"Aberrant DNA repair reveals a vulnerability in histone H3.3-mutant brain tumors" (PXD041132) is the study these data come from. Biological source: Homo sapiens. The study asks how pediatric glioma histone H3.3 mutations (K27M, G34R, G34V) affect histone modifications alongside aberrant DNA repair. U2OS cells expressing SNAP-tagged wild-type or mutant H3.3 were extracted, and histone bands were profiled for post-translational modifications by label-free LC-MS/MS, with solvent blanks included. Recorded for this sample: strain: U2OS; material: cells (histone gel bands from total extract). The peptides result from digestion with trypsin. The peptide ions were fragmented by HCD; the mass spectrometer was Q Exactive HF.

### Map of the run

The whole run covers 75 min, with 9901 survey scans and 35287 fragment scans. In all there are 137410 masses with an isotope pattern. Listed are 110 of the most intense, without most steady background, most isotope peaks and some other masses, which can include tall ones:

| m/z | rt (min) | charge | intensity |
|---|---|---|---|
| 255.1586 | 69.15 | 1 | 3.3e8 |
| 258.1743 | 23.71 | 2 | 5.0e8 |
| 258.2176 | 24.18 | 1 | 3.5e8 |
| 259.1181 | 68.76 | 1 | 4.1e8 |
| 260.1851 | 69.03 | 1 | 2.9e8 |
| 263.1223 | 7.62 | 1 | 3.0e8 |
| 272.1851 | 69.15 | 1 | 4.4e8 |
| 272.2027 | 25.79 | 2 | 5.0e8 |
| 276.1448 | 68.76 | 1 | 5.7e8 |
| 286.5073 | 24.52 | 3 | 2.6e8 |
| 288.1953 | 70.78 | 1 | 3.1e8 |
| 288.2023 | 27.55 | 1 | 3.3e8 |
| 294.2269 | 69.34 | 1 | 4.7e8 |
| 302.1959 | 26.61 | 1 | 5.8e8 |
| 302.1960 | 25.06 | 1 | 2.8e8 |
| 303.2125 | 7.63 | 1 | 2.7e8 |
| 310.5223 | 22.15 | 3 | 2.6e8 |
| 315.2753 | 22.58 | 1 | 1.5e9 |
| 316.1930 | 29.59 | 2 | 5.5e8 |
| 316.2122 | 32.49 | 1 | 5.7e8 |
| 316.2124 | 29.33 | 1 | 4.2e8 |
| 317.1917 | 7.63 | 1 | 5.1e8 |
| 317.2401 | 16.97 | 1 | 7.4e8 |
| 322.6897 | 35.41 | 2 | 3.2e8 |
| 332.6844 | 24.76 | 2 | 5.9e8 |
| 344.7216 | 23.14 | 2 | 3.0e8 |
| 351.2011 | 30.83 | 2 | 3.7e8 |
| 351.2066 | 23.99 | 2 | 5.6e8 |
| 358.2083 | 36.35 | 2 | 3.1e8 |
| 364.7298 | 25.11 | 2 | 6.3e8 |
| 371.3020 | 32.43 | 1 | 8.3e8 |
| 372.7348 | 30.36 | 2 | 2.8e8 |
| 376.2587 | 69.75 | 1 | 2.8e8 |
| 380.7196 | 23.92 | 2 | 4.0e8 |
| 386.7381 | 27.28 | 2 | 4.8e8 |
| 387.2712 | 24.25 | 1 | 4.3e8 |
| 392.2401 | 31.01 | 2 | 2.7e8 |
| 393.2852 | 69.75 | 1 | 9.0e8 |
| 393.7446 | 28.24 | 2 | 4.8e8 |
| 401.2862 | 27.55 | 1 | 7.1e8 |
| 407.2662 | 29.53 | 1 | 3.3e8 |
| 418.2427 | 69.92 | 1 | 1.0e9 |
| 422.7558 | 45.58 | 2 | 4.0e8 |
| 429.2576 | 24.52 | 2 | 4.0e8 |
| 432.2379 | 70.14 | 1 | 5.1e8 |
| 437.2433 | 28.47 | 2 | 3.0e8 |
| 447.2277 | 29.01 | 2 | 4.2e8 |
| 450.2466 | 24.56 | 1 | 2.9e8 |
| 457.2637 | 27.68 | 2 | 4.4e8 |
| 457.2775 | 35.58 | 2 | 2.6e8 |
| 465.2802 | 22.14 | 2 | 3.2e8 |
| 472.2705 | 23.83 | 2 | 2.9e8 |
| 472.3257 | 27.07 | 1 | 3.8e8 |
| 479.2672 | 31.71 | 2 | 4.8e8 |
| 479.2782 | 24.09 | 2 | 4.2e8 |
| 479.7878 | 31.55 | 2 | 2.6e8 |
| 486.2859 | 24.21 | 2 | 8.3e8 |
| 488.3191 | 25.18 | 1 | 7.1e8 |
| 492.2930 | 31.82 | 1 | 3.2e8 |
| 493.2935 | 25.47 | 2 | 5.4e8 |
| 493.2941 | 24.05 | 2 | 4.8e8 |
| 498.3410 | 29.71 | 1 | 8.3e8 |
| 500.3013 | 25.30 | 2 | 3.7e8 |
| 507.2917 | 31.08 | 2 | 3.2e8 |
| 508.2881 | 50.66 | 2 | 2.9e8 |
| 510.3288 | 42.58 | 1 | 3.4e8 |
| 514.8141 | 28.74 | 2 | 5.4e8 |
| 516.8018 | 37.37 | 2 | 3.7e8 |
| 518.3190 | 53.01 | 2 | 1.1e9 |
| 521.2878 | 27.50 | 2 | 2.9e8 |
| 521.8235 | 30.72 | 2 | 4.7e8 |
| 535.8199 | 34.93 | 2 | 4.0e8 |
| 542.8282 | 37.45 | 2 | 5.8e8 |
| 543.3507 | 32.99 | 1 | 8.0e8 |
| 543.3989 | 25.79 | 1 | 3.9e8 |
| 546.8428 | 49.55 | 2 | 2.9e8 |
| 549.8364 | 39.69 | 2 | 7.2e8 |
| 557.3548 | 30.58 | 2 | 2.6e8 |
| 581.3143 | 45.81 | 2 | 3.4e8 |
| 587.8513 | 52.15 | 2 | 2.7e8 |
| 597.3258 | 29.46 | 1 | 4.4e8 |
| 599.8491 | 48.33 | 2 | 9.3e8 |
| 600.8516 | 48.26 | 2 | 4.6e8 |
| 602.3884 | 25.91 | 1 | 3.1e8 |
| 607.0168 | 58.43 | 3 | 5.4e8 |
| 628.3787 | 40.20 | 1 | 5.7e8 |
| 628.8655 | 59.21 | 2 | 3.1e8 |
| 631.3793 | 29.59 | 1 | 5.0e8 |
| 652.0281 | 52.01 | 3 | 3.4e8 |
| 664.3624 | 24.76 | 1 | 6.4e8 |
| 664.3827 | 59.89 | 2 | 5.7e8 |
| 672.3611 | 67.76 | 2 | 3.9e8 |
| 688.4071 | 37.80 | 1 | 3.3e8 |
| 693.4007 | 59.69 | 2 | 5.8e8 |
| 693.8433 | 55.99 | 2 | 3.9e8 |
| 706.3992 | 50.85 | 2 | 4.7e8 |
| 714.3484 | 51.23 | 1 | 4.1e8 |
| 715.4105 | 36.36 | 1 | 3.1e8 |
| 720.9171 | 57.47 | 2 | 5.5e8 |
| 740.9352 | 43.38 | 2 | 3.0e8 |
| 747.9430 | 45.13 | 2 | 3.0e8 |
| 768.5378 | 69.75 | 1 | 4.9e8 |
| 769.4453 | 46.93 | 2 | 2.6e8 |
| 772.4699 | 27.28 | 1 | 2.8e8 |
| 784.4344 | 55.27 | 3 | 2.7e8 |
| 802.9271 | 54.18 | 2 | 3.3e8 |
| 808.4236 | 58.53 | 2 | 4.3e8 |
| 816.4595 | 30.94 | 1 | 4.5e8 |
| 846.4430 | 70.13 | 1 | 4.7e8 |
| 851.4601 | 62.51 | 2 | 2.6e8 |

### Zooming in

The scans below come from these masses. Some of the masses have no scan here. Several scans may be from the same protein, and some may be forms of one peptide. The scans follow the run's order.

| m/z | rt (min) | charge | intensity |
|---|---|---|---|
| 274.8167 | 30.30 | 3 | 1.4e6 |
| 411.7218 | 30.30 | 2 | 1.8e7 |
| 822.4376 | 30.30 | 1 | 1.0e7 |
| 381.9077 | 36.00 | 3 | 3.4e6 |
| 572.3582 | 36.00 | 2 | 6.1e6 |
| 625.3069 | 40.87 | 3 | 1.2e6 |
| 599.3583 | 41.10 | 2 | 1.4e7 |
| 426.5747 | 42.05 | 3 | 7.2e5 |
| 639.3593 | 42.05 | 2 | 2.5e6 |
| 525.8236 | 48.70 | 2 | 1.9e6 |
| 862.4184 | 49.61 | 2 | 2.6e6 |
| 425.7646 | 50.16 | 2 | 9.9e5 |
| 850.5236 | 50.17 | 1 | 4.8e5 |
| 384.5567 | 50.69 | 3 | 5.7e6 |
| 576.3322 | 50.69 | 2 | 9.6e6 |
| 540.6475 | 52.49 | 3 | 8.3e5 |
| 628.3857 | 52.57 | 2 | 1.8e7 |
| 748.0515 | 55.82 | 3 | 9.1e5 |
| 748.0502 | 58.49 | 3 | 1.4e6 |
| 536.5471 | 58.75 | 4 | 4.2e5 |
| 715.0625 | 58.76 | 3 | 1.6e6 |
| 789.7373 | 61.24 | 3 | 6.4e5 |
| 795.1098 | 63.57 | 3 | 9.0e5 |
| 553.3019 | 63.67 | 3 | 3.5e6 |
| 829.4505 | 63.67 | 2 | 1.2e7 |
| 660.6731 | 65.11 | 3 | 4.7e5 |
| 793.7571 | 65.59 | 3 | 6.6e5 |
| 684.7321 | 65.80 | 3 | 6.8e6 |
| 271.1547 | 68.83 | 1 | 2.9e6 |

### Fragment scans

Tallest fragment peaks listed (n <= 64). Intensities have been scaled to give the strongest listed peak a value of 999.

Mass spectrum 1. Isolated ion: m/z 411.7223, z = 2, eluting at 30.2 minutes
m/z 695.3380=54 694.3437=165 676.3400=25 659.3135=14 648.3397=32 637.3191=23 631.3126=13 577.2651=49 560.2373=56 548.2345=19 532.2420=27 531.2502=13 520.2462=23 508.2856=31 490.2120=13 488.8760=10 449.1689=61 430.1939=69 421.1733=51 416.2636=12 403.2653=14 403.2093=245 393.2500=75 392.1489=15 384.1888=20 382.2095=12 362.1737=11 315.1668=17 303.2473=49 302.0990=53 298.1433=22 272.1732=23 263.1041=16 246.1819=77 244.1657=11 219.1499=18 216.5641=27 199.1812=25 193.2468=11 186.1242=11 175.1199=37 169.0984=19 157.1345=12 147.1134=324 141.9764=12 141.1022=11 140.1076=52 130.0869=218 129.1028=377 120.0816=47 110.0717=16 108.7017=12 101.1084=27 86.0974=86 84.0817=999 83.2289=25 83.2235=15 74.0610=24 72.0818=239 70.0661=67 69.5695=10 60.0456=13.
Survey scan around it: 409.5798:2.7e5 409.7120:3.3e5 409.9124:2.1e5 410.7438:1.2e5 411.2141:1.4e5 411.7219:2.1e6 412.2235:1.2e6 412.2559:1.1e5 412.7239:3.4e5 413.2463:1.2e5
Fragment ions: 72.0818 = imm(V) | 84.0817 = imm(K-NH3) | 101.1084 = a1 | 120.0816 = imm(F) | 129.1028 = y1-H2O | 130.0869 = y1-NH3 | 147.1134 = y1 | 169.0984 = b2-NH3 | 186.1242 = b2 | 246.1819 = y2 | 263.1041 = internal DF | 298.1433 = b3-NH3 | 302.0990 = internal GED | 315.1668 = b3 | 362.1737 = internal DFV | 392.1489 = internal EDF | 393.2500 = y3 | 403.2093 = prec-NH3(2+) | 430.1939 = b4 | 449.1689 = internal GEDF | 560.2373 = b5-NH3 | 577.2651 = b5 | 637.3191 = y5 | 694.3437 = y6
Suggested sequence: KGEDFVK
Certainty: 99%
Protein: Malate dehydrogenase, mitochondrial (MDH2, P40926)

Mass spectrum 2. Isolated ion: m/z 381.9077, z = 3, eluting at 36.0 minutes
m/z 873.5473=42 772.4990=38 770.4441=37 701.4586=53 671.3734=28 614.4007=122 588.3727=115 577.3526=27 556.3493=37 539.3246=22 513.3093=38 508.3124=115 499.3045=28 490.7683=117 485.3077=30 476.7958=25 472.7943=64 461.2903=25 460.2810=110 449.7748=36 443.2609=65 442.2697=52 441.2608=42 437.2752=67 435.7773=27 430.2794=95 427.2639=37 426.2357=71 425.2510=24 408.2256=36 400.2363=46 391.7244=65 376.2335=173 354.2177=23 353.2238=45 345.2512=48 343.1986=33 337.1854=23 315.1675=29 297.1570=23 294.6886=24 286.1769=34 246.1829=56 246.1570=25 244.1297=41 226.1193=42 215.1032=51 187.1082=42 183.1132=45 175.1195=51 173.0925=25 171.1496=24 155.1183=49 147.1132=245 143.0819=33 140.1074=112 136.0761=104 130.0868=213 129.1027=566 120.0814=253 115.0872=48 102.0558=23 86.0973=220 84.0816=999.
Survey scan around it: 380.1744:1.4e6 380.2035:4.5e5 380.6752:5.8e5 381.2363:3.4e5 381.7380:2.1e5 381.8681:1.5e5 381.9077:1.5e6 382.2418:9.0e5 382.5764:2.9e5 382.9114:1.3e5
Fragment ions: 84.0816 = imm(K-NH3) | 86.0973 = imm(L/I) | 129.1027 = y1-H2O | 130.0868 = y1-NH3 | 147.1132 = y1 | 183.1132 = b2-NH3 | 226.1193 = internal AAT-H2O | 244.1297 = internal AAT | 246.1829 = y2 | 286.1769 = y5-NH3(2+) | 294.6886 = y5(2+) | 315.1675 = internal AATA | 343.1986 = internal KDV | 345.2512 = y3 | 354.2177 = b4-H2O | 376.2335 = prec-NH3(3+) | 391.7244 = b8-NH3(2+) | 400.2363 = b8(2+) | 425.2510 = b5-H2O | 426.2357 = b5-NH3 | 437.2752 = y8(2+) | 441.2608 = b9-NH3(2+) | 442.2697 = y4-H2O | 443.2609 = b5 | 449.7748 = b9(2+) | 460.2810 = y4 | 472.7943 = y9(2+) | 499.3045 = b10(2+) | 508.3124 = y10(2+) | 539.3246 = b6-NH3 | 556.3493 = b6 | 588.3727 = y5 | 701.4586 = y6 | 772.4990 = y7 | 873.5473 = y8
Suggested sequence: KAATALKDVVK
Certainty: 99%
Protein: Protein disulfide-isomerase A6 (PDIA6, Q15084)

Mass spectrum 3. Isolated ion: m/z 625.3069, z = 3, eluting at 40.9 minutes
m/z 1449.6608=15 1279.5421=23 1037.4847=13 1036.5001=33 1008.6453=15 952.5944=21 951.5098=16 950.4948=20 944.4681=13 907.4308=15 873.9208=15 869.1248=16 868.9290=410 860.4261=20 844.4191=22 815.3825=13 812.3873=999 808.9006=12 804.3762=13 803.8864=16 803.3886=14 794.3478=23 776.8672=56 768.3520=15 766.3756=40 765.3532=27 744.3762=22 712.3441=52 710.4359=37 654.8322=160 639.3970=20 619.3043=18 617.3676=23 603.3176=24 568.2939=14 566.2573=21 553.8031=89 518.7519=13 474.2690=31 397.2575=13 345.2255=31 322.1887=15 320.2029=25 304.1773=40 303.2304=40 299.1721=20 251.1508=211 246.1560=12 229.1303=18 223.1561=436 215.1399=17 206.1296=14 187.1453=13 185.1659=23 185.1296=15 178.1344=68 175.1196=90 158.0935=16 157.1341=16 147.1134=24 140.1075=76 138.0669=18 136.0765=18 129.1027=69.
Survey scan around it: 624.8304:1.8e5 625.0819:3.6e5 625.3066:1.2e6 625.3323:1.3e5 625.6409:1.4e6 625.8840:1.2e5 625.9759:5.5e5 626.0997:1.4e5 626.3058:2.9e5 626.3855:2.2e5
Fragment ions: 136.0765 = imm(Y) | 157.1341 = internal IA-CO | 158.0935 = y1-NH3 | 175.1196 = y1 | 185.1296 = internal IA | 223.1561 = a2 | 229.1303 = y2-NH3 | 246.1560 = y2 | 251.1508 = b2 | 304.1773 = b3-H2O | 322.1887 = b3 | 345.2255 = y3 | 474.2690 = y4 | 553.8031 = y8(2+) | 566.2573 = b5 | 603.3176 = y5 | 619.3043 = prec-H2O(3+) | 654.8322 = y10(2+) | 712.3441 = y11(2+) | 765.3532 = b12(2+) | 766.3756 = y6 | 768.3520 = y12-NH3(2+) | 776.8672 = y12(2+) | 803.3886 = y13-H2O(2+) | 803.8864 = y13-H2O(2+) isotope | 812.3873 = y13(2+) | 868.9290 = y14(2+) | 950.4948 = y7
Suggested sequence: HIAEDSDRK(prop)YEEVAR
Certainty: 90%
Protein: Tropomyosin beta chain (TPM2, P07951)

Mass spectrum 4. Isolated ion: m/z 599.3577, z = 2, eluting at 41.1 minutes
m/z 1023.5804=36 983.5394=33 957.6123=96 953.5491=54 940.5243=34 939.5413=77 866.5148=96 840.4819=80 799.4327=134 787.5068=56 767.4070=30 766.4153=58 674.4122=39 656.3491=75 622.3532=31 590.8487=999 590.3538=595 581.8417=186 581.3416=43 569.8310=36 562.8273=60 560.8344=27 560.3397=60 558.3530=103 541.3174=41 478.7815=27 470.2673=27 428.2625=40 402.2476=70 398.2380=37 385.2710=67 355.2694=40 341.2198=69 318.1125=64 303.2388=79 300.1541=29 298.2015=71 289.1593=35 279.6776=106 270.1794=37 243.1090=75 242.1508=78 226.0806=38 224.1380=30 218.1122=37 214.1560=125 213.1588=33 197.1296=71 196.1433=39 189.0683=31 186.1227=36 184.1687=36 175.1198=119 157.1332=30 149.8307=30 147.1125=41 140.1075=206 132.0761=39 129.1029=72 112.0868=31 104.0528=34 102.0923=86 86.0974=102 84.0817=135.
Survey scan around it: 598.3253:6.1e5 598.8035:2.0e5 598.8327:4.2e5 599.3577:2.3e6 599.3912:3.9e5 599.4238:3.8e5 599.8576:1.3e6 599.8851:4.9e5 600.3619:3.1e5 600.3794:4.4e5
Fragment ions: 86.0974 = imm(L/I) | 112.0868 = imm(R-NH3) | 175.1198 = y1 | 213.1588 = internal LV | 214.1560 = a2 | 224.1380 = b2-H2O | 242.1508 = b2 | 279.6776 = y5(2+) | 289.1593 = y3 | 300.1541 = internal K(prop)D | 341.2198 = b3 | 402.2476 = y4 | 470.2673 = y8-NH3(2+) | 478.7815 = y8(2+) | 541.3174 = y5-NH3 | 558.3530 = y5 | 590.3538 = prec-H2O(2+) | 590.8487 = prec-NH3(2+) | 622.3532 = b5-H2O | 656.3491 = y6-NH3 | 840.4819 = y7-NH3 | 939.5413 = y8-NH3
Suggested sequence: QLVK(prop)DRLGGR
Certainty: 90%
Protein: Protein disulfide-isomerase A6 (PDIA6, Q15084)

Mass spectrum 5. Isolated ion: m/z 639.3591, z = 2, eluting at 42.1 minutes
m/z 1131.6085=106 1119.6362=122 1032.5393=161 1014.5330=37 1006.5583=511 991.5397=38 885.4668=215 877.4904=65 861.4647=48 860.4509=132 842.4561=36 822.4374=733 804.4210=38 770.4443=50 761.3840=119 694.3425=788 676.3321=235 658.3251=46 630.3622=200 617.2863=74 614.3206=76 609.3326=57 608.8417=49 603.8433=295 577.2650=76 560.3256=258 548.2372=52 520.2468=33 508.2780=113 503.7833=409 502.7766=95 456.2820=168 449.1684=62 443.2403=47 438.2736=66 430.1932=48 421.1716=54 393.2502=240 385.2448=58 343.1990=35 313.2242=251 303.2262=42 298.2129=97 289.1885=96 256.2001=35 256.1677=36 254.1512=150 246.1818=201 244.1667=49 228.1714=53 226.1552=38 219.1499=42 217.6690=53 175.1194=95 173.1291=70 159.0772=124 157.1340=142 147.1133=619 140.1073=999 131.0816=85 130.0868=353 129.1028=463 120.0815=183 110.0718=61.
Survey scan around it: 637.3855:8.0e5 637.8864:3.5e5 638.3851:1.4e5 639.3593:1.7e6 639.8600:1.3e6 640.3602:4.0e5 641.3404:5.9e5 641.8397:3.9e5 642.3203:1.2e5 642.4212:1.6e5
Relative to scan 1, the neutral mass is about 455.27 Da heavier. Shared peaks include scan 1's y1, y2, y3 and y6. Shifted by that mass: that scan's b3 to 770.4443 (b7 here), b4 to 885.4668 (b8 here), b5 to 1032.5393 (b9 here).
Fragment ions: 120.0815 = imm(F) | 129.1028 = y1-H2O | 130.0868 = y1-NH3 | 131.0816 = a2 | 147.1133 = y1 | 159.0772 = b2 | 228.1714 = y2-H2O | 244.1667 = a3 | 246.1818 = y2 | 254.1512 = b3-H2O | 298.2129 = internal IK(prop) | 313.2242 = internal K(prop)K | 385.2448 = internal SIK(prop) | 393.2502 = y3 | 430.1932 = internal KGED | 438.2736 = b4-H2O | 443.2403 = b8(2+) | 449.1684 = internal GEDF | 456.2820 = b4 | 503.7833 = y8(2+) | 508.2780 = y4 | 560.3256 = y9(2+) | 603.8433 = y10(2+) | 676.3321 = y6-H2O | 694.3425 = y6 | 770.4443 = b7 | 804.4210 = y7-H2O | 822.4374 = y7 | 885.4668 = b8 | 1006.5583 = y8 | 1014.5330 = b9-H2O | 1032.5393 = b9 | 1119.6362 = y9 | 1131.6085 = b10
Suggested sequence: ASIK(prop)KGEDFVK
Certainty: 90%
Protein: Malate dehydrogenase, mitochondrial (MDH2, P40926)

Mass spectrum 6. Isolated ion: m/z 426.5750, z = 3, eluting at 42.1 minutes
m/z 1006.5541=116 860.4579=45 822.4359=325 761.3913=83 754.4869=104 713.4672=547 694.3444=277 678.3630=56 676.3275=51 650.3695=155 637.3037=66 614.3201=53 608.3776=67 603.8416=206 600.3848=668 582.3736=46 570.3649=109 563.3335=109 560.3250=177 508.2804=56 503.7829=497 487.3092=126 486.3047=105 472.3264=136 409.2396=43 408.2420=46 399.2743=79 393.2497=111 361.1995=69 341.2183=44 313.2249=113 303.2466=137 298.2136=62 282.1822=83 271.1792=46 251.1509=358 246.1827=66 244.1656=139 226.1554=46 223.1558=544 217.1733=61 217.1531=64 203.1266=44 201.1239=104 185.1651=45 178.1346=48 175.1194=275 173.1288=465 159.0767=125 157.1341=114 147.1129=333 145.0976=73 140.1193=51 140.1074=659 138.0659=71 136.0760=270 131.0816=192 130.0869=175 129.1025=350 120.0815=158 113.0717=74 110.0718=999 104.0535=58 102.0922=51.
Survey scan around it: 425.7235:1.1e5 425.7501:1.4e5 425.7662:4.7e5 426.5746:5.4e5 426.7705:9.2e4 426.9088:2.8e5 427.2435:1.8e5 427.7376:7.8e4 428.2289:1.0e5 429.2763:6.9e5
Same neutral mass as scan 5, at another charge and at about the same time. The peaks in common include that scan's y3, y4, y6, y7, y8, y8(2+), y9(2+) and y10(2+).
Fragment ions: 120.0815 = imm(F) | 129.1025 = y1-H2O | 130.0869 = y1-NH3 | 131.0816 = a2 | 147.1129 = y1 | 159.0767 = b2 | 244.1656 = a3 | 246.1827 = y2 | 393.2497 = y3 | 503.7829 = y8(2+) | 508.2804 = y4 | 560.3250 = y9(2+) | 603.8416 = y10(2+) | 676.3275 = y6-H2O | 694.3444 = y6 | 822.4359 = y7 | 1006.5541 = y8
Suggested sequence: ASIK(prop)KGEDFVK
Certainty: 85%
Lower-ranked matches: anything else (15%)
Protein: Malate dehydrogenase, mitochondrial (MDH2, P40926)

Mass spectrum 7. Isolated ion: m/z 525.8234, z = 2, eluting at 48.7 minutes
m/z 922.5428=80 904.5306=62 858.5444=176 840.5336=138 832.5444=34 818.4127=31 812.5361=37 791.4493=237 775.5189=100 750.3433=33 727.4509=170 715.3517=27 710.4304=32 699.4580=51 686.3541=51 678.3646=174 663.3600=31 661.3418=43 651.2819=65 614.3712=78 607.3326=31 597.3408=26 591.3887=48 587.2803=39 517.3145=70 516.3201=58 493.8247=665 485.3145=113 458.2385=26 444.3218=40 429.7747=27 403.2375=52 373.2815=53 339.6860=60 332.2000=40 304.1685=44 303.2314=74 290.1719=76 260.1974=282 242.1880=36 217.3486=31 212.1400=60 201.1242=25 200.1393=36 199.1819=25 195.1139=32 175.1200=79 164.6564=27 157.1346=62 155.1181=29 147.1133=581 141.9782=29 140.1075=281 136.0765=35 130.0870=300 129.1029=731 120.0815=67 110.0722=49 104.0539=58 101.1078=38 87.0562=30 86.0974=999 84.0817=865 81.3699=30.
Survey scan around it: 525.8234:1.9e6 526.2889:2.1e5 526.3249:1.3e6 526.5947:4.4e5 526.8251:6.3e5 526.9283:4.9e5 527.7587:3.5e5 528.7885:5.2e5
Fragment ions: 84.0817 = imm(K-NH3) | 86.0974 = imm(L/I) | 101.1078 = a1 | 104.0539 = imm(M) | 120.0815 = imm(F) | 129.1029 = y1-H2O | 130.0870 = y1-NH3 | 147.1133 = y1 | 212.1400 = b2-CH4SO | 242.1880 = y2-H2O | 260.1974 = y2 | 304.1685 = b4(2+) | 332.2000 = internal K(prop)F | 339.6860 = b5(2+) | 373.2815 = y3 | 403.2375 = internal K(prop)FA | 444.3218 = y4 | 493.8247 = prec-CH4SO(2+) | 516.3201 = internal K(prop)FAL | 517.3145 = prec-NH3(2+) | 591.3887 = y5 | 607.3326 = b4 | 614.3712 = b5-CH4SO | 661.3418 = b5-NH3 | 678.3646 = b5 | 727.4509 = b6-CH4SO | 775.5189 = y6 | 791.4493 = b6 | 840.5336 = b7-CH4SO | 858.5444 = y7-CH4SO | 904.5306 = b7 | 922.5428 = y7
Suggested sequence: KM(ox)K(prop)FALLK
Certainty: 90%
Protein: Protein disulfide-isomerase A6 (PDIA6, Q15084)

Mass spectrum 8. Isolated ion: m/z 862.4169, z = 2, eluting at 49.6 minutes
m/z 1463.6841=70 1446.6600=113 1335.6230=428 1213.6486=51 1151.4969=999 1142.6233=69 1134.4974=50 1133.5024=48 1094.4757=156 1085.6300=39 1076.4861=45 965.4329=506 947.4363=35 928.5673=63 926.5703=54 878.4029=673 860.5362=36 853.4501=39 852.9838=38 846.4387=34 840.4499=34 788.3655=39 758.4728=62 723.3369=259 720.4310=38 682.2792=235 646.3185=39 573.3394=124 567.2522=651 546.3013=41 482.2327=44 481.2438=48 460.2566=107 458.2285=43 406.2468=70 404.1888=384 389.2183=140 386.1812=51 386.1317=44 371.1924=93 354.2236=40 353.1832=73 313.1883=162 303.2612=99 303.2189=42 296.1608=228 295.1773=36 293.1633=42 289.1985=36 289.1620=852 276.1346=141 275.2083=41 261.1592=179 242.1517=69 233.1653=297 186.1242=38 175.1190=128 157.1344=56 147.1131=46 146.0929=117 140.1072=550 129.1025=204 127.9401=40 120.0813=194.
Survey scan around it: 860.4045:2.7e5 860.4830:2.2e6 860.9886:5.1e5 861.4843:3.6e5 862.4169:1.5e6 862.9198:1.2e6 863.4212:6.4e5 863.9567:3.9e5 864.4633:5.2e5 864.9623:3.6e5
Fragment ions: 120.0813 = imm(F) | 175.1190 = y1 | 233.1653 = a2 | 242.1517 = internal K(prop)G | 261.1592 = b2 | 276.1346 = internal FQ | 289.1620 = y3 | 313.1883 = internal QK(prop) | 353.1832 = internal K(prop)GE-H2O | 371.1924 = internal K(prop)GE | 386.1812 = y4-H2O | 389.2183 = b3 | 404.1888 = y4 | 458.2285 = internal K(prop)GES | 460.2566 = internal FQK(prop) | 567.2522 = y5 | 573.3394 = b4 | 682.2792 = y6 | 723.3369 = y13-H2O(2+) | 846.4387 = b7 | 878.4029 = y8 | 965.4329 = y9 | 1094.4757 = y10 | 1151.4969 = y11 | 1335.6230 = y12 | 1446.6600 = y13-NH3 | 1463.6841 = y13
Suggested sequence: IFQK(prop)GESPVDYDGGR
Certainty: 90%
Protein: Protein disulfide-isomerase A6 (PDIA6, Q15084)

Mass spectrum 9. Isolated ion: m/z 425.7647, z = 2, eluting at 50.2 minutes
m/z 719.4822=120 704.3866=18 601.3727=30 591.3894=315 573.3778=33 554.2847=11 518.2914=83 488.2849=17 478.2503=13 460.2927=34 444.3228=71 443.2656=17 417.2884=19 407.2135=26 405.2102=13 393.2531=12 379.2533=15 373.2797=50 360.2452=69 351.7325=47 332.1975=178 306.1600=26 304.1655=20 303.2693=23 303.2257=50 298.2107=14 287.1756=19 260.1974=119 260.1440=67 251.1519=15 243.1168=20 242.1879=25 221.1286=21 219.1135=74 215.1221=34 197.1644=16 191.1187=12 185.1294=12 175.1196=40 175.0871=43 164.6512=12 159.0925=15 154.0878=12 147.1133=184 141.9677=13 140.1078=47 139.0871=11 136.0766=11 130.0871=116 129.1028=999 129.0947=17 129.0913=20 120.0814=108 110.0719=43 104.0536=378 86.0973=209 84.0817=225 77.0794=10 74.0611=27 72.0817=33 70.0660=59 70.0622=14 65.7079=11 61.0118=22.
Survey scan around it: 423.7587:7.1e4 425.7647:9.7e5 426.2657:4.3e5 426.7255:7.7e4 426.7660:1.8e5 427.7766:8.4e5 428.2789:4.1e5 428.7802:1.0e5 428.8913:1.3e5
Compared with scan 7, the neutral mass is about 200.12 Da lighter. The peaks in common include scan 7's y1, y2, y3, y4 and y5. Moved by the same mass: that scan's b4 to 407.2135 (b3 here), b5 to 478.2503 (b4 here).
Fragment ions: 84.0817 = imm(K-NH3) | 86.0973 = imm(L/I) | 104.0536 = imm(M) | 120.0814 = imm(F) | 129.1028 = y1-H2O | 130.0871 = y1-NH3 | 147.1133 = y1 | 185.1294 = internal AL | 191.1187 = internal FA-CO | 219.1135 = internal FA | 242.1879 = y2-H2O | 243.1168 = b2-NH3 | 260.1440 = b2 | 260.1974 = y2 | 332.1975 = internal FAL | 351.7325 = y6-NH3(2+) | 360.2452 = y6(2+) | 373.2797 = y3 | 407.2135 = b3 | 444.3228 = y4 | 460.2927 = internal KFAL | 478.2503 = b4 | 591.3894 = y5 | 719.4822 = y6
Suggested sequence: MKFALLK
Certainty: 99%
Protein: Protein disulfide-isomerase A6 (PDIA6, Q15084)

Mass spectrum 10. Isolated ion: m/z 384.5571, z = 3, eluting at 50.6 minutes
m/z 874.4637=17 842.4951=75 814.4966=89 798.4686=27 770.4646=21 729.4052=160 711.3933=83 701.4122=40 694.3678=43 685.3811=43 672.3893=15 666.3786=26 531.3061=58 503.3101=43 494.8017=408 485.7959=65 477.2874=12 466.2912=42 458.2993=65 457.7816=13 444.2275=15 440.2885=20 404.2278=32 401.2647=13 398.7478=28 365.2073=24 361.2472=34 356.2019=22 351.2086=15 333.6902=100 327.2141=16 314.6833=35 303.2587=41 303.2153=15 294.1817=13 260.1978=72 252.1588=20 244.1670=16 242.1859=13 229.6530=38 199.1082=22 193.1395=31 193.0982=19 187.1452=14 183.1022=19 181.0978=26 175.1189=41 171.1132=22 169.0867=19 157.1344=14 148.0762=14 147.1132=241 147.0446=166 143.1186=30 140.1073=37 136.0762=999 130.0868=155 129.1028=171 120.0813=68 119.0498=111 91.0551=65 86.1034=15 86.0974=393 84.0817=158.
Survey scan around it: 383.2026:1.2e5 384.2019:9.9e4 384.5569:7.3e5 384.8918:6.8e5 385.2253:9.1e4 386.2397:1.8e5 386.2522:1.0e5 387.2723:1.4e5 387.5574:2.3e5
Fragment ions: 84.0817 = imm(K-NH3) | 86.0974 = imm(L/I) | 120.0813 = imm(F) | 129.1028 = y1-H2O | 130.0868 = y1-NH3 | 136.0762 = imm(Y) | 143.1186 = internal GI-CO | 147.1132 = y1 | 171.1132 = internal GI | 181.0978 = internal PT-H2O | 193.0982 = a2 | 199.1082 = internal PT | 229.6530 = y4(2+) | 242.1859 = y2-H2O | 260.1978 = y2 | 294.1817 = y5-H2O(2+) | 327.2141 = internal GIR | 361.2472 = y3 | 440.2885 = y4-H2O | 457.7816 = y8-NH3(2+) | 458.2993 = y4 | 466.2912 = y8(2+) | 485.7959 = y9-H2O(2+) | 494.8017 = y9(2+) | 666.3786 = a6 | 694.3678 = b6 | 874.4637 = b8-H2O
Suggested sequence: YGIRGFPTIK
Certainty: 99%
Protein: Protein disulfide-isomerase A6 (PDIA6, Q15084)

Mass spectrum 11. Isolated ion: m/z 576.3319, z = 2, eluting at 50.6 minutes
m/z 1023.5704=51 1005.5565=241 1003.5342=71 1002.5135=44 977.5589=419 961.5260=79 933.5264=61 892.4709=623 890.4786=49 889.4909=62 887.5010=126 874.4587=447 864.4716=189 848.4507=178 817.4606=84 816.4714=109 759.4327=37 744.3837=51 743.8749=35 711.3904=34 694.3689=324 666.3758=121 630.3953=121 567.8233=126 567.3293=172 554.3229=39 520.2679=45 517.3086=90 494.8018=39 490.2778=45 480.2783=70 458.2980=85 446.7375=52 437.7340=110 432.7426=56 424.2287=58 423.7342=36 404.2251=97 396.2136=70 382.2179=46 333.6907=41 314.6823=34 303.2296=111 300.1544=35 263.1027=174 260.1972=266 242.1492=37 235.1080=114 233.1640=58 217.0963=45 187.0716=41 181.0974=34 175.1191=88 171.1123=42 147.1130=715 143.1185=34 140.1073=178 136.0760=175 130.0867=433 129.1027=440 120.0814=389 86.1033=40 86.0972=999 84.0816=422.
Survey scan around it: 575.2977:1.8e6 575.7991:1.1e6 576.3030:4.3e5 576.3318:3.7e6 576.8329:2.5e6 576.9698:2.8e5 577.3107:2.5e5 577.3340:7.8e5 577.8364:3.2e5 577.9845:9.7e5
Same neutral mass as scan 10, in a different charge state and at about the same time. The peaks in common include scan 10's b6, y1, y2, y4 and y9(2+).
Fragment ions: 84.0816 = imm(K-NH3) | 86.0972 = imm(L/I) | 120.0814 = imm(F) | 129.1027 = y1-H2O | 130.0867 = y1-NH3 | 136.0760 = imm(Y) | 143.1185 = internal GI-CO | 147.1130 = y1 | 171.1123 = internal GI | 260.1972 = y2 | 396.2136 = b7(2+) | 437.7340 = b8-H2O(2+) | 446.7375 = b8(2+) | 458.2980 = y4 | 490.2778 = b4 | 494.8018 = y9(2+) | 567.3293 = prec-H2O(2+) | 567.8233 = prec-NH3(2+) | 666.3758 = a6 | 694.3689 = b6 | 864.4716 = a8 | 874.4587 = b8-H2O | 892.4709 = b8 | 977.5589 = a9 | 1005.5565 = b9
Suggested sequence: YGIRGFPTIK
Certainty: 98%
Protein: Protein disulfide-isomerase A6 (PDIA6, Q15084)
Likely also present: FDAGELITQR, 2+, precursor 575.30. Ions: 175.1191 = y1 | 263.1027 = b2 | 404.2251 = y3 | 517.3086 = y4 | 630.3953 = y5 | 759.4327 = y6 | 887.5010 = y8

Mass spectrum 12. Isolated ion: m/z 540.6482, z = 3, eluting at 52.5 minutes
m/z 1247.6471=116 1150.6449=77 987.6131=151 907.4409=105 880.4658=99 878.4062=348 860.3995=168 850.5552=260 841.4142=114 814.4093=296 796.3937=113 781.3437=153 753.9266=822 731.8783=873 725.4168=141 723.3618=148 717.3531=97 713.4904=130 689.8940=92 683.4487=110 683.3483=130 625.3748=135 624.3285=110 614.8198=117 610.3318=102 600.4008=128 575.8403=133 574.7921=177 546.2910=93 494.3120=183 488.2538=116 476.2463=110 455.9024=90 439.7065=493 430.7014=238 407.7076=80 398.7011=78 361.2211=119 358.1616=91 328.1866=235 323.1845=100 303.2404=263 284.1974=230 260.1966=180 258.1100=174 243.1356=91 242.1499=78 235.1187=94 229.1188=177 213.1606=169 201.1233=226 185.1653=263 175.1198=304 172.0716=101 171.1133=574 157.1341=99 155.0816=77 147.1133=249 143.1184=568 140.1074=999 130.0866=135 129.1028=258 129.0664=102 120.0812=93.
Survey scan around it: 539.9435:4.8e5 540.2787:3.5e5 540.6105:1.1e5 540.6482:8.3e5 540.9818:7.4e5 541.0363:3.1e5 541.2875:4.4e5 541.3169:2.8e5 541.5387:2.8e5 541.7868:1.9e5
Fragment ions: 129.1028 = y1-H2O | 130.0866 = y1-NH3 | 143.1184 = a2 | 147.1133 = y1 | 171.1133 = b2 | 242.1499 = b3 | 258.1100 = internal GAE | 260.1966 = y2 | 494.3120 = y8(2+) | 575.8403 = y9(2+) | 600.4008 = y5 | 625.3748 = y10(2+) | 689.8940 = y11(2+) | 713.4904 = y6 | 725.4168 = y12(2+) | 753.9266 = y13(2+) | 850.5552 = y7 | 907.4409 = b8 | 987.6131 = y8
Suggested sequence: IGAEVYHHLK(prop)GVIK
Certainty: 85%
Lower-ranked matches: anything else (15%)
Protein: Beta-enolase (ENO3, P13929)

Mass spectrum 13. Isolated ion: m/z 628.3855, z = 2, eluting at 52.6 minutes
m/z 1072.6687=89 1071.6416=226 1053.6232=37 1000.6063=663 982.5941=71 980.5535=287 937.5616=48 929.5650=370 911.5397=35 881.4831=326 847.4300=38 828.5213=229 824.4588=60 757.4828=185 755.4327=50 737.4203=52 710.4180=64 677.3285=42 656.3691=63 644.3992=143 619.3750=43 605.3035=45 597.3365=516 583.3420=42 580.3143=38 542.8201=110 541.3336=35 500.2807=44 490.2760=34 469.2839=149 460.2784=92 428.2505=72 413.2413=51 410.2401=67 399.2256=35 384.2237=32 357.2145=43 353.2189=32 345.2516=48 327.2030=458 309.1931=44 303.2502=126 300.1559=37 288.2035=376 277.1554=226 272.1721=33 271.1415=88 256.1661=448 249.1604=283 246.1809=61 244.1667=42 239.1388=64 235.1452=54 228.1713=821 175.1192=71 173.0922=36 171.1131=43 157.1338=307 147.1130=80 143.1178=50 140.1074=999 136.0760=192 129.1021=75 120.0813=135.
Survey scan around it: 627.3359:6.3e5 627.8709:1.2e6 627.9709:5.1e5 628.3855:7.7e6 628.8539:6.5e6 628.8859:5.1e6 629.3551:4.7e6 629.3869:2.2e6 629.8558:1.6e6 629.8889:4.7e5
Relative to scan 2, this peptide measures about 112.06 Da heavier. The peaks in common include that scan's y1, y2, y3 and y4.
Fragment ions: 129.1021 = y1-H2O | 147.1130 = y1 | 157.1338 = a1 | 173.0922 = internal AT | 228.1713 = a2 | 239.1388 = b2-NH3 | 246.1809 = y2 | 256.1661 = b2 | 300.1559 = internal K(prop)D | 309.1931 = b3-H2O | 327.2030 = b3 | 345.2516 = y3 | 357.2145 = internal ATAL | 399.2256 = internal K(prop)DV | 410.2401 = b4-H2O | 413.2413 = internal LK(prop)D | 428.2505 = b4 | 460.2784 = y4 | 619.3750 = prec-H2O(2+) | 644.3992 = y5 | 757.4828 = y6 | 828.5213 = y7 | 929.5650 = y8 | 982.5941 = y9-H2O | 1000.6063 = y9 | 1053.6232 = y10-H2O | 1071.6416 = y10
Suggested sequence: K(prop)AATALK(prop)DVVK
Certainty: 90%
Protein: Protein disulfide-isomerase A6 (PDIA6, Q15084)

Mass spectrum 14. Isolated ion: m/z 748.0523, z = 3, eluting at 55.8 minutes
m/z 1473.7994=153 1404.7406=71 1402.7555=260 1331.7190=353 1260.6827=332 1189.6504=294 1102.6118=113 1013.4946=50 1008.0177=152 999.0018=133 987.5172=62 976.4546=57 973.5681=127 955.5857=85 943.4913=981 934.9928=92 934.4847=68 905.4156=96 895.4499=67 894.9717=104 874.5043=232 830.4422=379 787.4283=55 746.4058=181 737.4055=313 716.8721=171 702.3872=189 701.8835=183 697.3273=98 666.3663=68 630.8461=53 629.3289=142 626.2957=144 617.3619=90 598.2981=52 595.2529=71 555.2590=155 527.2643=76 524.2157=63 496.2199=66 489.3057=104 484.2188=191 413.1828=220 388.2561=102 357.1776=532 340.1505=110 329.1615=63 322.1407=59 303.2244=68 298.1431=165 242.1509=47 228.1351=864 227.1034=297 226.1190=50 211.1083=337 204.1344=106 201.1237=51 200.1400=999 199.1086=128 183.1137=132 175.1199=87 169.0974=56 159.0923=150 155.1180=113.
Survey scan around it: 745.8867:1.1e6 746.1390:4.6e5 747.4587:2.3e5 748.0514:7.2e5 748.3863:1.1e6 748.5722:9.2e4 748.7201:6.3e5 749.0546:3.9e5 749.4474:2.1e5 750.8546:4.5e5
Fragment ions: 159.0923 = imm(W) | 199.1086 = internal EP-CO | 200.1400 = a2 | 204.1344 = y2 | 211.1083 = b2-NH3 | 227.1034 = internal EP | 228.1351 = b2 | 242.1509 = internal K(prop)G | 329.1615 = internal WAA | 340.1505 = b3-NH3 | 357.1776 = b3 | 388.2561 = y3 | 413.1828 = internal PEW | 484.2188 = internal PEWA | 489.3057 = y4 | 555.2590 = internal PEWAA | 617.3619 = y5 | 626.2957 = internal PEWAAA | 629.3289 = y17(3+) | 630.8461 = y11(2+) | 666.3663 = y12(2+) | 701.8835 = y13(2+) | 702.3872 = y13(2+) isotope | 737.4055 = y14(2+) | 746.4058 = y6 | 830.4422 = y15(2+) | 874.5043 = y7 | 894.9717 = y16(2+) | 934.4847 = y17-H2O(2+) | 934.9928 = y17-H2O(2+) isotope | 943.4913 = y17(2+) | 973.5681 = y8 | 999.0018 = y18-H2O(2+) | 1008.0177 = y18(2+) | 1102.6118 = y9 | 1189.6504 = y10 | 1260.6827 = y11 | 1331.7190 = y12 | 1402.7555 = y13 | 1473.7994 = y14
Suggested sequence: NLEPEWAAAASEVKEQTK(prop)GK
Certainty: 90%
Protein: Protein disulfide-isomerase A6 (PDIA6, Q15084)

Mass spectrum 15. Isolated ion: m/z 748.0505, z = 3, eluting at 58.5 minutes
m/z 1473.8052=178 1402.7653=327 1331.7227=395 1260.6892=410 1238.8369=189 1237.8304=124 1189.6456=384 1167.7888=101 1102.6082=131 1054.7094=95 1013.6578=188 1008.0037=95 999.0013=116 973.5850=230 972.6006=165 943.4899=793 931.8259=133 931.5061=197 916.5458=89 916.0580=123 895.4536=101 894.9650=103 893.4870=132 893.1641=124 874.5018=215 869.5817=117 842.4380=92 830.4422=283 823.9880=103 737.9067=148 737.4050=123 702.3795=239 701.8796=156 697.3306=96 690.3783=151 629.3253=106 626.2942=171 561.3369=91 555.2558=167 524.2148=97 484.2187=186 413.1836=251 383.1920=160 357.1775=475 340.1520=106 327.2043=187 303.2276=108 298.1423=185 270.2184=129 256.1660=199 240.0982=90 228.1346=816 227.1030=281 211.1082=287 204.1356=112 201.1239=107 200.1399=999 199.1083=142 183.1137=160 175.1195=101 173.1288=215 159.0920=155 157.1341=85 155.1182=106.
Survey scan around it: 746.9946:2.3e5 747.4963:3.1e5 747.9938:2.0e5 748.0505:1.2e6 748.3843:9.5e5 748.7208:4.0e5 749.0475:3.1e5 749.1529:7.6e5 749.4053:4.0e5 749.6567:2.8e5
Same precursor as scan 14, but 3 min later. A modification may sit on another residue here, which would move the fragments between the two sites. The peaks in common include that scan's y13(2+), y14, y14(2+), y15(2+), y16(2+), y17(2+), y17(3+) and y18(2+).
Fragment ions: 159.0920 = imm(W) | 199.1083 = internal EP-CO | 200.1399 = a2 | 204.1356 = y2 | 211.1082 = b2-NH3 | 227.1030 = internal EP | 228.1346 = b2 | 340.1520 = b3-NH3 | 357.1775 = b3 | 413.1836 = internal PEW | 484.2187 = internal PEWA | 555.2558 = internal PEWAA | 561.3369 = y5 | 626.2942 = internal PEWAAA | 629.3253 = y17(3+) | 690.3783 = y6 | 701.8796 = y13(2+) | 702.3795 = y13(2+) isotope | 737.4050 = y14(2+) | 737.9067 = y14(2+) isotope | 830.4422 = y15(2+) | 874.5018 = y7 | 894.9650 = y16(2+) | 943.4899 = y17(2+) | 973.5850 = y8 | 999.0013 = y18-H2O(2+) | 1008.0037 = y18(2+) | 1102.6082 = y9 | 1189.6456 = y10 | 1260.6892 = y11 | 1331.7227 = y12 | 1402.7653 = y13 | 1473.8052 = y14
Suggested sequence: NLEPEWAAAASEVK(prop)EQTKGK
Certainty: 90%
Protein: Protein disulfide-isomerase A6 (PDIA6, Q15084)

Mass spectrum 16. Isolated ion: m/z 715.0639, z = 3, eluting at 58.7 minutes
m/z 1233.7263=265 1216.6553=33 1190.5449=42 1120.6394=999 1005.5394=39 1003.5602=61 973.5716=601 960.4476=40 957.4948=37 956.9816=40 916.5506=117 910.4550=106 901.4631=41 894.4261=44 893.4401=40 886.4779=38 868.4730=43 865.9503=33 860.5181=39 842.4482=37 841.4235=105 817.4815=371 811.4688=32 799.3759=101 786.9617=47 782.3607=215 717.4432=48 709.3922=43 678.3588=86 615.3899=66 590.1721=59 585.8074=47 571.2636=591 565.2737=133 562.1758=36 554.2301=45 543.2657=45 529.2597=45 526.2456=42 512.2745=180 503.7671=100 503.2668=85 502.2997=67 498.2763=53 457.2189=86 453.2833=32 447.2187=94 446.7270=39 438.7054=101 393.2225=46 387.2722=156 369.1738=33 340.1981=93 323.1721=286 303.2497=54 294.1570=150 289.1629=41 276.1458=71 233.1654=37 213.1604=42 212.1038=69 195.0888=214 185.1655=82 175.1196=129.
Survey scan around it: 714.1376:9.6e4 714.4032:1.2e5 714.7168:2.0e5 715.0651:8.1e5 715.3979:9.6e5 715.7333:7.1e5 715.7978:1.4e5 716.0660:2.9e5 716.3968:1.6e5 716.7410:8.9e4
Fragment ions: 175.1196 = y1 | 185.1655 = internal IV-CO | 195.0888 = b2 | 212.1038 = internal NP | 213.1604 = internal IV | 276.1458 = b3-H2O | 294.1570 = b3 | 340.1981 = internal PNK | 387.2722 = y3 | 446.7270 = b8-H2O(2+) | 447.2187 = b8-NH3(2+) | 453.2833 = internal PNKI | 457.2189 = b4 | 502.2997 = y4 | 503.2668 = b9-H2O(2+) | 503.7671 = b9-H2O(2+) isotope | 512.2745 = b9(2+) | 543.2657 = a5 | 571.2636 = b5 | 585.8074 = b10(2+) | 615.3899 = y5 | 709.3922 = prec-NH3(3+) | 782.3607 = b7 | 786.9617 = y14(2+) | 817.4815 = y7 | 910.4550 = b8 | 916.5506 = y8 | 973.5716 = y9 | 1003.5602 = y18(2+) | 1005.5394 = b9-H2O | 1120.6394 = y10 | 1233.7263 = y11
Suggested sequence: HGVYNPNKIFGVTTLDIVR
Certainty: 99%
Protein: Malate dehydrogenase, mitochondrial (MDH2, P40926)

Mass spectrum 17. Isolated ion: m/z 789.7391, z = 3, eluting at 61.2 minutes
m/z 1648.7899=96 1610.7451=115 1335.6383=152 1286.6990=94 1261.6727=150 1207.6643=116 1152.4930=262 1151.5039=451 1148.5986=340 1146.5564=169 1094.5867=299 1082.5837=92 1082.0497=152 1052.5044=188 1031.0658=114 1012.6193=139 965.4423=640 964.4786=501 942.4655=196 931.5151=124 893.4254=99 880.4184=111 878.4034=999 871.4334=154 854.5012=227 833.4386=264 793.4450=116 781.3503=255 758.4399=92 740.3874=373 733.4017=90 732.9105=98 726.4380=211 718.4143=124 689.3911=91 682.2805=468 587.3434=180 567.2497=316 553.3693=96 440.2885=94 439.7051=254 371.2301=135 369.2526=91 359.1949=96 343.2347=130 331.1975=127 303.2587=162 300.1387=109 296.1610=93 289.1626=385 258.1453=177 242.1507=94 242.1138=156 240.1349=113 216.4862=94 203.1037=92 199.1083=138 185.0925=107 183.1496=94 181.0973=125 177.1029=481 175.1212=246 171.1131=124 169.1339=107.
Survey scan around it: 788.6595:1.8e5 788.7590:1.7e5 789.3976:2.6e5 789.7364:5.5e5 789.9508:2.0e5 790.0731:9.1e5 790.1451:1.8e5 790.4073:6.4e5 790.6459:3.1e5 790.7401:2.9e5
Relative to scan 8, this peptide measures about 643.38 Da heavier. Recurring here: that scan's y1, y3, y5, y6, y8, y9, y11 and y12.
Fragment ions: 175.1212 = y1 | 177.1029 = a2 | 289.1626 = y3 | 343.2347 = internal TIK | 439.7051 = y8(2+) | 440.2885 = internal PTIK | 553.3693 = internal PTIKI | 567.2497 = y5 | 682.2805 = y6 | 781.3503 = y7 | 878.4034 = y8 | 965.4423 = y9 | 1082.0497 = y19(2+) | 1151.5039 = y11 | 1335.6383 = y12 | 1610.7451 = y14
Suggested sequence: GFPTIKIFQK(prop)GESPVDYDGGR
Certainty: 85%
Lower-ranked matches: GFPTIK(prop)IFQKGESPVDYDGGR (5%)
Protein: Protein disulfide-isomerase A6 (PDIA6, Q15084)

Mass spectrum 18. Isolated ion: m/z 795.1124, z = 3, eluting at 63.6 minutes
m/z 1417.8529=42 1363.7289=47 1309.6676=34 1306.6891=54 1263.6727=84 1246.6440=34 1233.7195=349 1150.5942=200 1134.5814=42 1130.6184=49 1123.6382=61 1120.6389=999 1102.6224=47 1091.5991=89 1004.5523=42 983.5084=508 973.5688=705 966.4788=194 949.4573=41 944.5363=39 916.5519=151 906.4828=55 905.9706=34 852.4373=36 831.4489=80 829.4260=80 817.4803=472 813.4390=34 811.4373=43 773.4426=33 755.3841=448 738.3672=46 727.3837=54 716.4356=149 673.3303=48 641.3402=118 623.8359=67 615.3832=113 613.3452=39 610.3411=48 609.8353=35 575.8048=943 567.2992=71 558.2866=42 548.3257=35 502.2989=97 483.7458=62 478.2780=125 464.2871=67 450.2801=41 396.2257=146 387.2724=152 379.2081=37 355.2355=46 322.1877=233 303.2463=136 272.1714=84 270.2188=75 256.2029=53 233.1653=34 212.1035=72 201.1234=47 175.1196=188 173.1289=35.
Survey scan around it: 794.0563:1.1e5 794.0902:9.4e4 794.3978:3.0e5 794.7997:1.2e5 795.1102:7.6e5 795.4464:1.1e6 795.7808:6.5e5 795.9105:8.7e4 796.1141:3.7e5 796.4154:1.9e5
Relative to scan 16, the neutral mass is about 240.15 Da heavier. Shared peaks include that scan's y3, y4, y5, y7, y8, y9, y10 and y11. Moved by the same mass: scan 16's b8 to 1150.5942 (b9 here).
Fragment ions: 173.1289 = internal VT-CO | 175.1196 = y1 | 201.1234 = internal VT | 212.1035 = internal NP | 322.1877 = b2 | 379.2081 = b3 | 387.2724 = y3 | 396.2257 = internal PNK(prop) | 450.2801 = a4 | 478.2780 = b4 | 483.7458 = b8(2+) | 502.2989 = y4 | 575.8048 = b9(2+) | 613.3452 = a5 | 615.3832 = y5 | 623.8359 = b10-NH3(2+) | 641.3402 = b5 | 716.4356 = y6 | 755.3841 = b6 | 817.4803 = y7 | 852.4373 = b7 | 916.5519 = y8 | 949.4573 = b8-NH3 | 966.4788 = b8 | 973.5688 = y9 | 1091.5991 = y19-NH3(2+) | 1102.6224 = y10-H2O | 1120.6389 = y10 | 1150.5942 = b9 | 1233.7195 = y11 | 1263.6727 = b10 | 1417.8529 = y12
Suggested sequence: K(prop)HGVYNPNK(prop)IFGVTTLDIVR
Certainty: 85%
Lower-ranked matches: anything else (15%)
Protein: Malate dehydrogenase, mitochondrial (MDH2, P40926)

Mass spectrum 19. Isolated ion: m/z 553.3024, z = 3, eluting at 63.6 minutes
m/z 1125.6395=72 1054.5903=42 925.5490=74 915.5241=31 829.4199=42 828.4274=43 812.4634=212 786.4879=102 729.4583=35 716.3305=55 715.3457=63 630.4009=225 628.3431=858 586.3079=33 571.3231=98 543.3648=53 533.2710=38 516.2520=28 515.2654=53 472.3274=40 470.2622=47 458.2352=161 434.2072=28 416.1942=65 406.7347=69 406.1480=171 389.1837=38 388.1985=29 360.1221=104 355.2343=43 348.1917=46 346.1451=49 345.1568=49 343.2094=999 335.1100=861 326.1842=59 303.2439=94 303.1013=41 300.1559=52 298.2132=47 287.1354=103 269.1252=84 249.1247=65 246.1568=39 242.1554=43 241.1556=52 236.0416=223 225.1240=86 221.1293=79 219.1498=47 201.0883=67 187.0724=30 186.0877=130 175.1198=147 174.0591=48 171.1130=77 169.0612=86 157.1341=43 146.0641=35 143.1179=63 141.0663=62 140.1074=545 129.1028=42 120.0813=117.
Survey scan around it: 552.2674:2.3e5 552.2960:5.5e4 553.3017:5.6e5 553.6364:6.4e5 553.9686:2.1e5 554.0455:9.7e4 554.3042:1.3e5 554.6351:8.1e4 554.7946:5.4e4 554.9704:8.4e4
Fragment ions: 120.0813 = imm(F) | 143.1179 = internal VA-CO | 169.0612 = b2-NH3 | 171.1130 = internal VA | 175.1198 = y1 | 186.0877 = b2 | 201.0883 = internal AE | 221.1293 = internal TF-CO | 246.1568 = y2 | 249.1247 = internal TF | 269.1252 = b3-H2O | 287.1354 = b3 | 298.2132 = internal LK(prop) | 300.1559 = internal VAE | 326.1842 = y3-NH3 | 343.2094 = y3 | 348.1917 = internal TFV | 355.2343 = internal LK(prop)G | 406.7347 = y7(2+) | 416.1942 = b4-H2O | 434.2072 = b4 | 458.2352 = y4 | 470.2622 = internal K(prop)GLD | 515.2654 = b5-H2O | 533.2710 = b5 | 571.3231 = y5 | 628.3431 = y6 | 715.3457 = b7-H2O | 716.3305 = b7-NH3 | 812.4634 = y7 | 828.4274 = b8-H2O | 925.5490 = y8 | 1054.5903 = y9
Suggested sequence: ANTFVAELK(prop)GLDPAR
Certainty: 90%
Protein: Malate dehydrogenase, mitochondrial (MDH2, P40926)

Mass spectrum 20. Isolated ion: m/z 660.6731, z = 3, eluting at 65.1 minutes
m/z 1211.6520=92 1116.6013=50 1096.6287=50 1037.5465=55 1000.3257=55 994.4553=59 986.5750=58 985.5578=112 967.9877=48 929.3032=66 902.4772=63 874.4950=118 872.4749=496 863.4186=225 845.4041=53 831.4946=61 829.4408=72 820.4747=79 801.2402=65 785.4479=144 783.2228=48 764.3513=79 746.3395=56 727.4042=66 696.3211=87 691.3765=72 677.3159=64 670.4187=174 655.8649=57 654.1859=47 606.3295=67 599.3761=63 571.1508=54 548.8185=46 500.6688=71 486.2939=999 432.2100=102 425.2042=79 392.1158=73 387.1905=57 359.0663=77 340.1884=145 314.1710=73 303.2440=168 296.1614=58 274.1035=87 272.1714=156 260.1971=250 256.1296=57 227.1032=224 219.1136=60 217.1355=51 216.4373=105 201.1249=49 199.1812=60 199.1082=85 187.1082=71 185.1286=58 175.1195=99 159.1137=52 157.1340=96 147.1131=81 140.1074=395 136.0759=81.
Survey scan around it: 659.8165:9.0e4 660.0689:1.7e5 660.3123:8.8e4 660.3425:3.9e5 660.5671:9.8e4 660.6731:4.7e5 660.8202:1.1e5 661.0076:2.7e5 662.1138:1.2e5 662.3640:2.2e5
Fragment ions: 147.1131 = y1 | 157.1340 = internal AI-CO | 159.1137 = a2 | 185.1286 = internal AI | 187.1082 = b2 | 199.1082 = internal PE-CO | 201.1249 = internal IS | 227.1032 = internal PE | 256.1296 = b3-H2O | 260.1971 = y2 | 274.1035 = internal SDA | 296.1614 = internal EK(prop)-H2O | 314.1710 = internal EK(prop) | 340.1884 = internal IPE | 387.1905 = internal ISDA | 432.2100 = b7(2+) | 486.2939 = y4 | 599.3761 = y5 | 670.4187 = y6 | 785.4479 = y7 | 845.4041 = b7-H2O | 863.4186 = b7 | 872.4749 = y8 | 985.5578 = y9 | 994.4553 = b8 | 1116.6013 = y10
Suggested sequence: VSSFEEK(prop)MISDAIPELK at M+1
Certainty: 90%
Protein: Malate dehydrogenase, mitochondrial (MDH2, P40926)

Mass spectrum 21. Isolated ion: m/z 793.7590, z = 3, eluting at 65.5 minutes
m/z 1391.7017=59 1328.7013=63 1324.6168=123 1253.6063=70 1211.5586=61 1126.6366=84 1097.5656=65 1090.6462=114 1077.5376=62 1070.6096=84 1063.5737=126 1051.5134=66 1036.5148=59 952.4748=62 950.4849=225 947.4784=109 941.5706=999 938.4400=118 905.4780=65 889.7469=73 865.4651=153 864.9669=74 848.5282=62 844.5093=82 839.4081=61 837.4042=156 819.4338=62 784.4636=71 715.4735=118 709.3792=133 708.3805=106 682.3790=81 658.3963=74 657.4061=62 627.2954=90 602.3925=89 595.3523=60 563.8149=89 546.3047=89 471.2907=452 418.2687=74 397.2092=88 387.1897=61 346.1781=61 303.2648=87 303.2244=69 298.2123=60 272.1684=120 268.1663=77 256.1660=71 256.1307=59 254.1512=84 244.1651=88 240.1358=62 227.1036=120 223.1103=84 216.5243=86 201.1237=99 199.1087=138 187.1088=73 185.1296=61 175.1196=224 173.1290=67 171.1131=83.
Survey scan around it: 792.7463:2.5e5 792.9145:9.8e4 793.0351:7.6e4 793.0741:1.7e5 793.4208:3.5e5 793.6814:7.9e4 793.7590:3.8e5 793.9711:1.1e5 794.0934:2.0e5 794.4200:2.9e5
Fragment ions: 187.1088 = b2 | 201.1237 = y4-NH3(2+) | 256.1307 = b3-H2O | 387.1897 = internal EEK | 397.2092 = internal DAIP | 418.2687 = y4 | 471.2907 = y8(2+) | 595.3523 = internal PELK(prop)A | 602.3925 = y5 | 627.2954 = b11(2+) | 682.3790 = internal PELK(prop)AS | 715.4735 = y6 | 844.5093 = y7 | 938.4400 = b8 | 941.5706 = y8 | 1051.5134 = b9 | 1324.6168 = b12
Suggested sequence: VSSFEEKMISDAIPELK(prop)ASIK at M+1
Certainty: 85%
Lower-ranked matches: anything else (15%)
Protein: Malate dehydrogenase, mitochondrial (MDH2, P40926)

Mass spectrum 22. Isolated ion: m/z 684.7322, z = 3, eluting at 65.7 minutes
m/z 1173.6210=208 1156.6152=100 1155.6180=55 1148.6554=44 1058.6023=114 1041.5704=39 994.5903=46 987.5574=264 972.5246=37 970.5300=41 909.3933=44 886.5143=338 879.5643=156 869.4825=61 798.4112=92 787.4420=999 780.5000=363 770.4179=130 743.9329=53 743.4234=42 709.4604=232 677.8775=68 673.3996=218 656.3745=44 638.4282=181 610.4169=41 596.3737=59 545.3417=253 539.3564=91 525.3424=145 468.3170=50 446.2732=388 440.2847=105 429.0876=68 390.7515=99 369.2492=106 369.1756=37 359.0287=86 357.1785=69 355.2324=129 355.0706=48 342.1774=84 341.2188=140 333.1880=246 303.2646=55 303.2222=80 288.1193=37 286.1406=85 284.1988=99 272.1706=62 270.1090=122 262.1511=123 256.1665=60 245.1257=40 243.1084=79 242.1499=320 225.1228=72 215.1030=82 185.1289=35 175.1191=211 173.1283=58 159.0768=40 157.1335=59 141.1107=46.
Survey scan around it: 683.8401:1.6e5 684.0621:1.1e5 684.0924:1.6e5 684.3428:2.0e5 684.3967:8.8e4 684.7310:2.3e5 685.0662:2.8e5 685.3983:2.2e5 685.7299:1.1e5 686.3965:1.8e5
Fragment ions: 157.1335 = internal LA-CO | 159.0768 = internal AS | 175.1191 = y1 | 185.1289 = internal LA | 215.1030 = internal VD | 225.1228 = b2-NH3 | 242.1499 = b2 | 243.1084 = internal NQ | 245.1257 = y2-NH3 | 256.1665 = internal LAA | 262.1511 = y2 | 270.1090 = internal DAT-H2O | 284.1988 = internal K(prop)V | 286.1406 = internal AVD | 288.1193 = internal DAT | 333.1880 = y3 | 341.2188 = b3 | 342.1774 = internal VNQ | 355.2324 = b6(2+) | 357.1785 = internal AAVD | 369.2492 = internal K(prop)LA | 390.7515 = b7(2+) | 440.2847 = b8(2+) | 446.2732 = y4 | 468.3170 = internal K(prop)VK(prop) | 525.3424 = b4 | 545.3417 = y5 | 638.4282 = b5 | 656.3745 = y6-NH3 | 673.3996 = y6 | 709.4604 = b6 | 770.4179 = y7-NH3 | 780.5000 = b7 | 787.4420 = y7 | 869.4825 = y8-NH3 | 879.5643 = b8 | 886.5143 = y8 | 970.5300 = y9-NH3 | 987.5574 = y9 | 994.5903 = b9 | 1041.5704 = y10-NH3 | 1058.6023 = y10 | 1148.6554 = b11-H2O | 1155.6180 = y11-H2O | 1173.6210 = y11
Suggested sequence: GK(prop)VK(prop)LAAVDATVNQVLASR
Certainty: 85%
Lower-ranked matches: anything else (15%)
Protein: Protein disulfide-isomerase A6 (PDIA6, Q15084)

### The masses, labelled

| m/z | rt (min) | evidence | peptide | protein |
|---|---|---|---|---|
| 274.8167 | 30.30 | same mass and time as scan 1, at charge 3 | KGEDFVK | MDH2 |
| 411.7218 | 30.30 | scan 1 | KGEDFVK | MDH2 |
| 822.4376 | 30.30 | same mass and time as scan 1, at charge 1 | KGEDFVK | MDH2 |
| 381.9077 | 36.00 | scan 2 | KAATALKDVVK | PDIA6 |
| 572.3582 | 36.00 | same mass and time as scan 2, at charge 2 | KAATALKDVVK | PDIA6 |
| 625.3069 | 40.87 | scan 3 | HIAEDSDRK(prop)YEEVAR | TPM2 |
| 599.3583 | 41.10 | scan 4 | QLVK(prop)DRLGGR | PDIA6 |
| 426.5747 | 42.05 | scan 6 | ASIK(prop)KGEDFVK | MDH2 |
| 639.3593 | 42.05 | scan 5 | ASIK(prop)KGEDFVK | MDH2 |
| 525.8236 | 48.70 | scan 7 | KM(ox)K(prop)FALLK | PDIA6 |
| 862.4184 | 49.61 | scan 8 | IFQK(prop)GESPVDYDGGR | PDIA6 |
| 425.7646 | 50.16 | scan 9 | MKFALLK | PDIA6 |
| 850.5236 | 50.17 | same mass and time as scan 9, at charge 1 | MKFALLK | PDIA6 |
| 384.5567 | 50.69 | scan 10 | YGIRGFPTIK | PDIA6 |
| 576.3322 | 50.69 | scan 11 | YGIRGFPTIK | PDIA6 |
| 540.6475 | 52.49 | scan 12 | IGAEVYHHLK(prop)GVIK | ENO3 |
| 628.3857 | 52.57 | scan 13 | K(prop)AATALK(prop)DVVK | PDIA6 |
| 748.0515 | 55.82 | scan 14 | NLEPEWAAAASEVKEQTK(prop)GK | PDIA6 |
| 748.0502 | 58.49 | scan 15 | NLEPEWAAAASEVK(prop)EQTKGK | PDIA6 |
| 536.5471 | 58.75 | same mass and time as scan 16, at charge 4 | HGVYNPNKIFGVTTLDIVR | MDH2 |
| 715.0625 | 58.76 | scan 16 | HGVYNPNKIFGVTTLDIVR | MDH2 |
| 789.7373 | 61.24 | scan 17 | GFPTIKIFQK(prop)GESPVDYDGGR (site uncertain) | PDIA6 |
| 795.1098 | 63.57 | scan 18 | K(prop)HGVYNPNK(prop)IFGVTTLDIVR | MDH2 |
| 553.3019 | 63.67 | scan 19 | ANTFVAELK(prop)GLDPAR | MDH2 |
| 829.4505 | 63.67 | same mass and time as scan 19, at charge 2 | ANTFVAELK(prop)GLDPAR | MDH2 |
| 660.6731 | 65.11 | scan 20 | VSSFEEK(prop)MISDAIPELK at M+1 | MDH2 |
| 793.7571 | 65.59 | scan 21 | VSSFEEKMISDAIPELK(prop)ASIK at M+1 | MDH2 |
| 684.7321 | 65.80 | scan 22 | GK(prop)VK(prop)LAAVDATVNQVLASR | PDIA6 |
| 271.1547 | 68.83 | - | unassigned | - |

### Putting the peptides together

- Scans 1, 5, 6, 16, 18, 19, 20 and 21: 7 peptides of Malate dehydrogenase, mitochondrial (MDH2, P40926). These scans cover residues 157-191 and 308-335 of its 338 residues.
- Scans 2, 4, 7, 8, 9, 10, 11, 13, 14, 15, 17 and 22: 9 peptides of Protein disulfide-isomerase A6 (PDIA6, Q15084). These scans cover residues 67-77, 133-142, 195-256 and 366-373 of its 440 residues.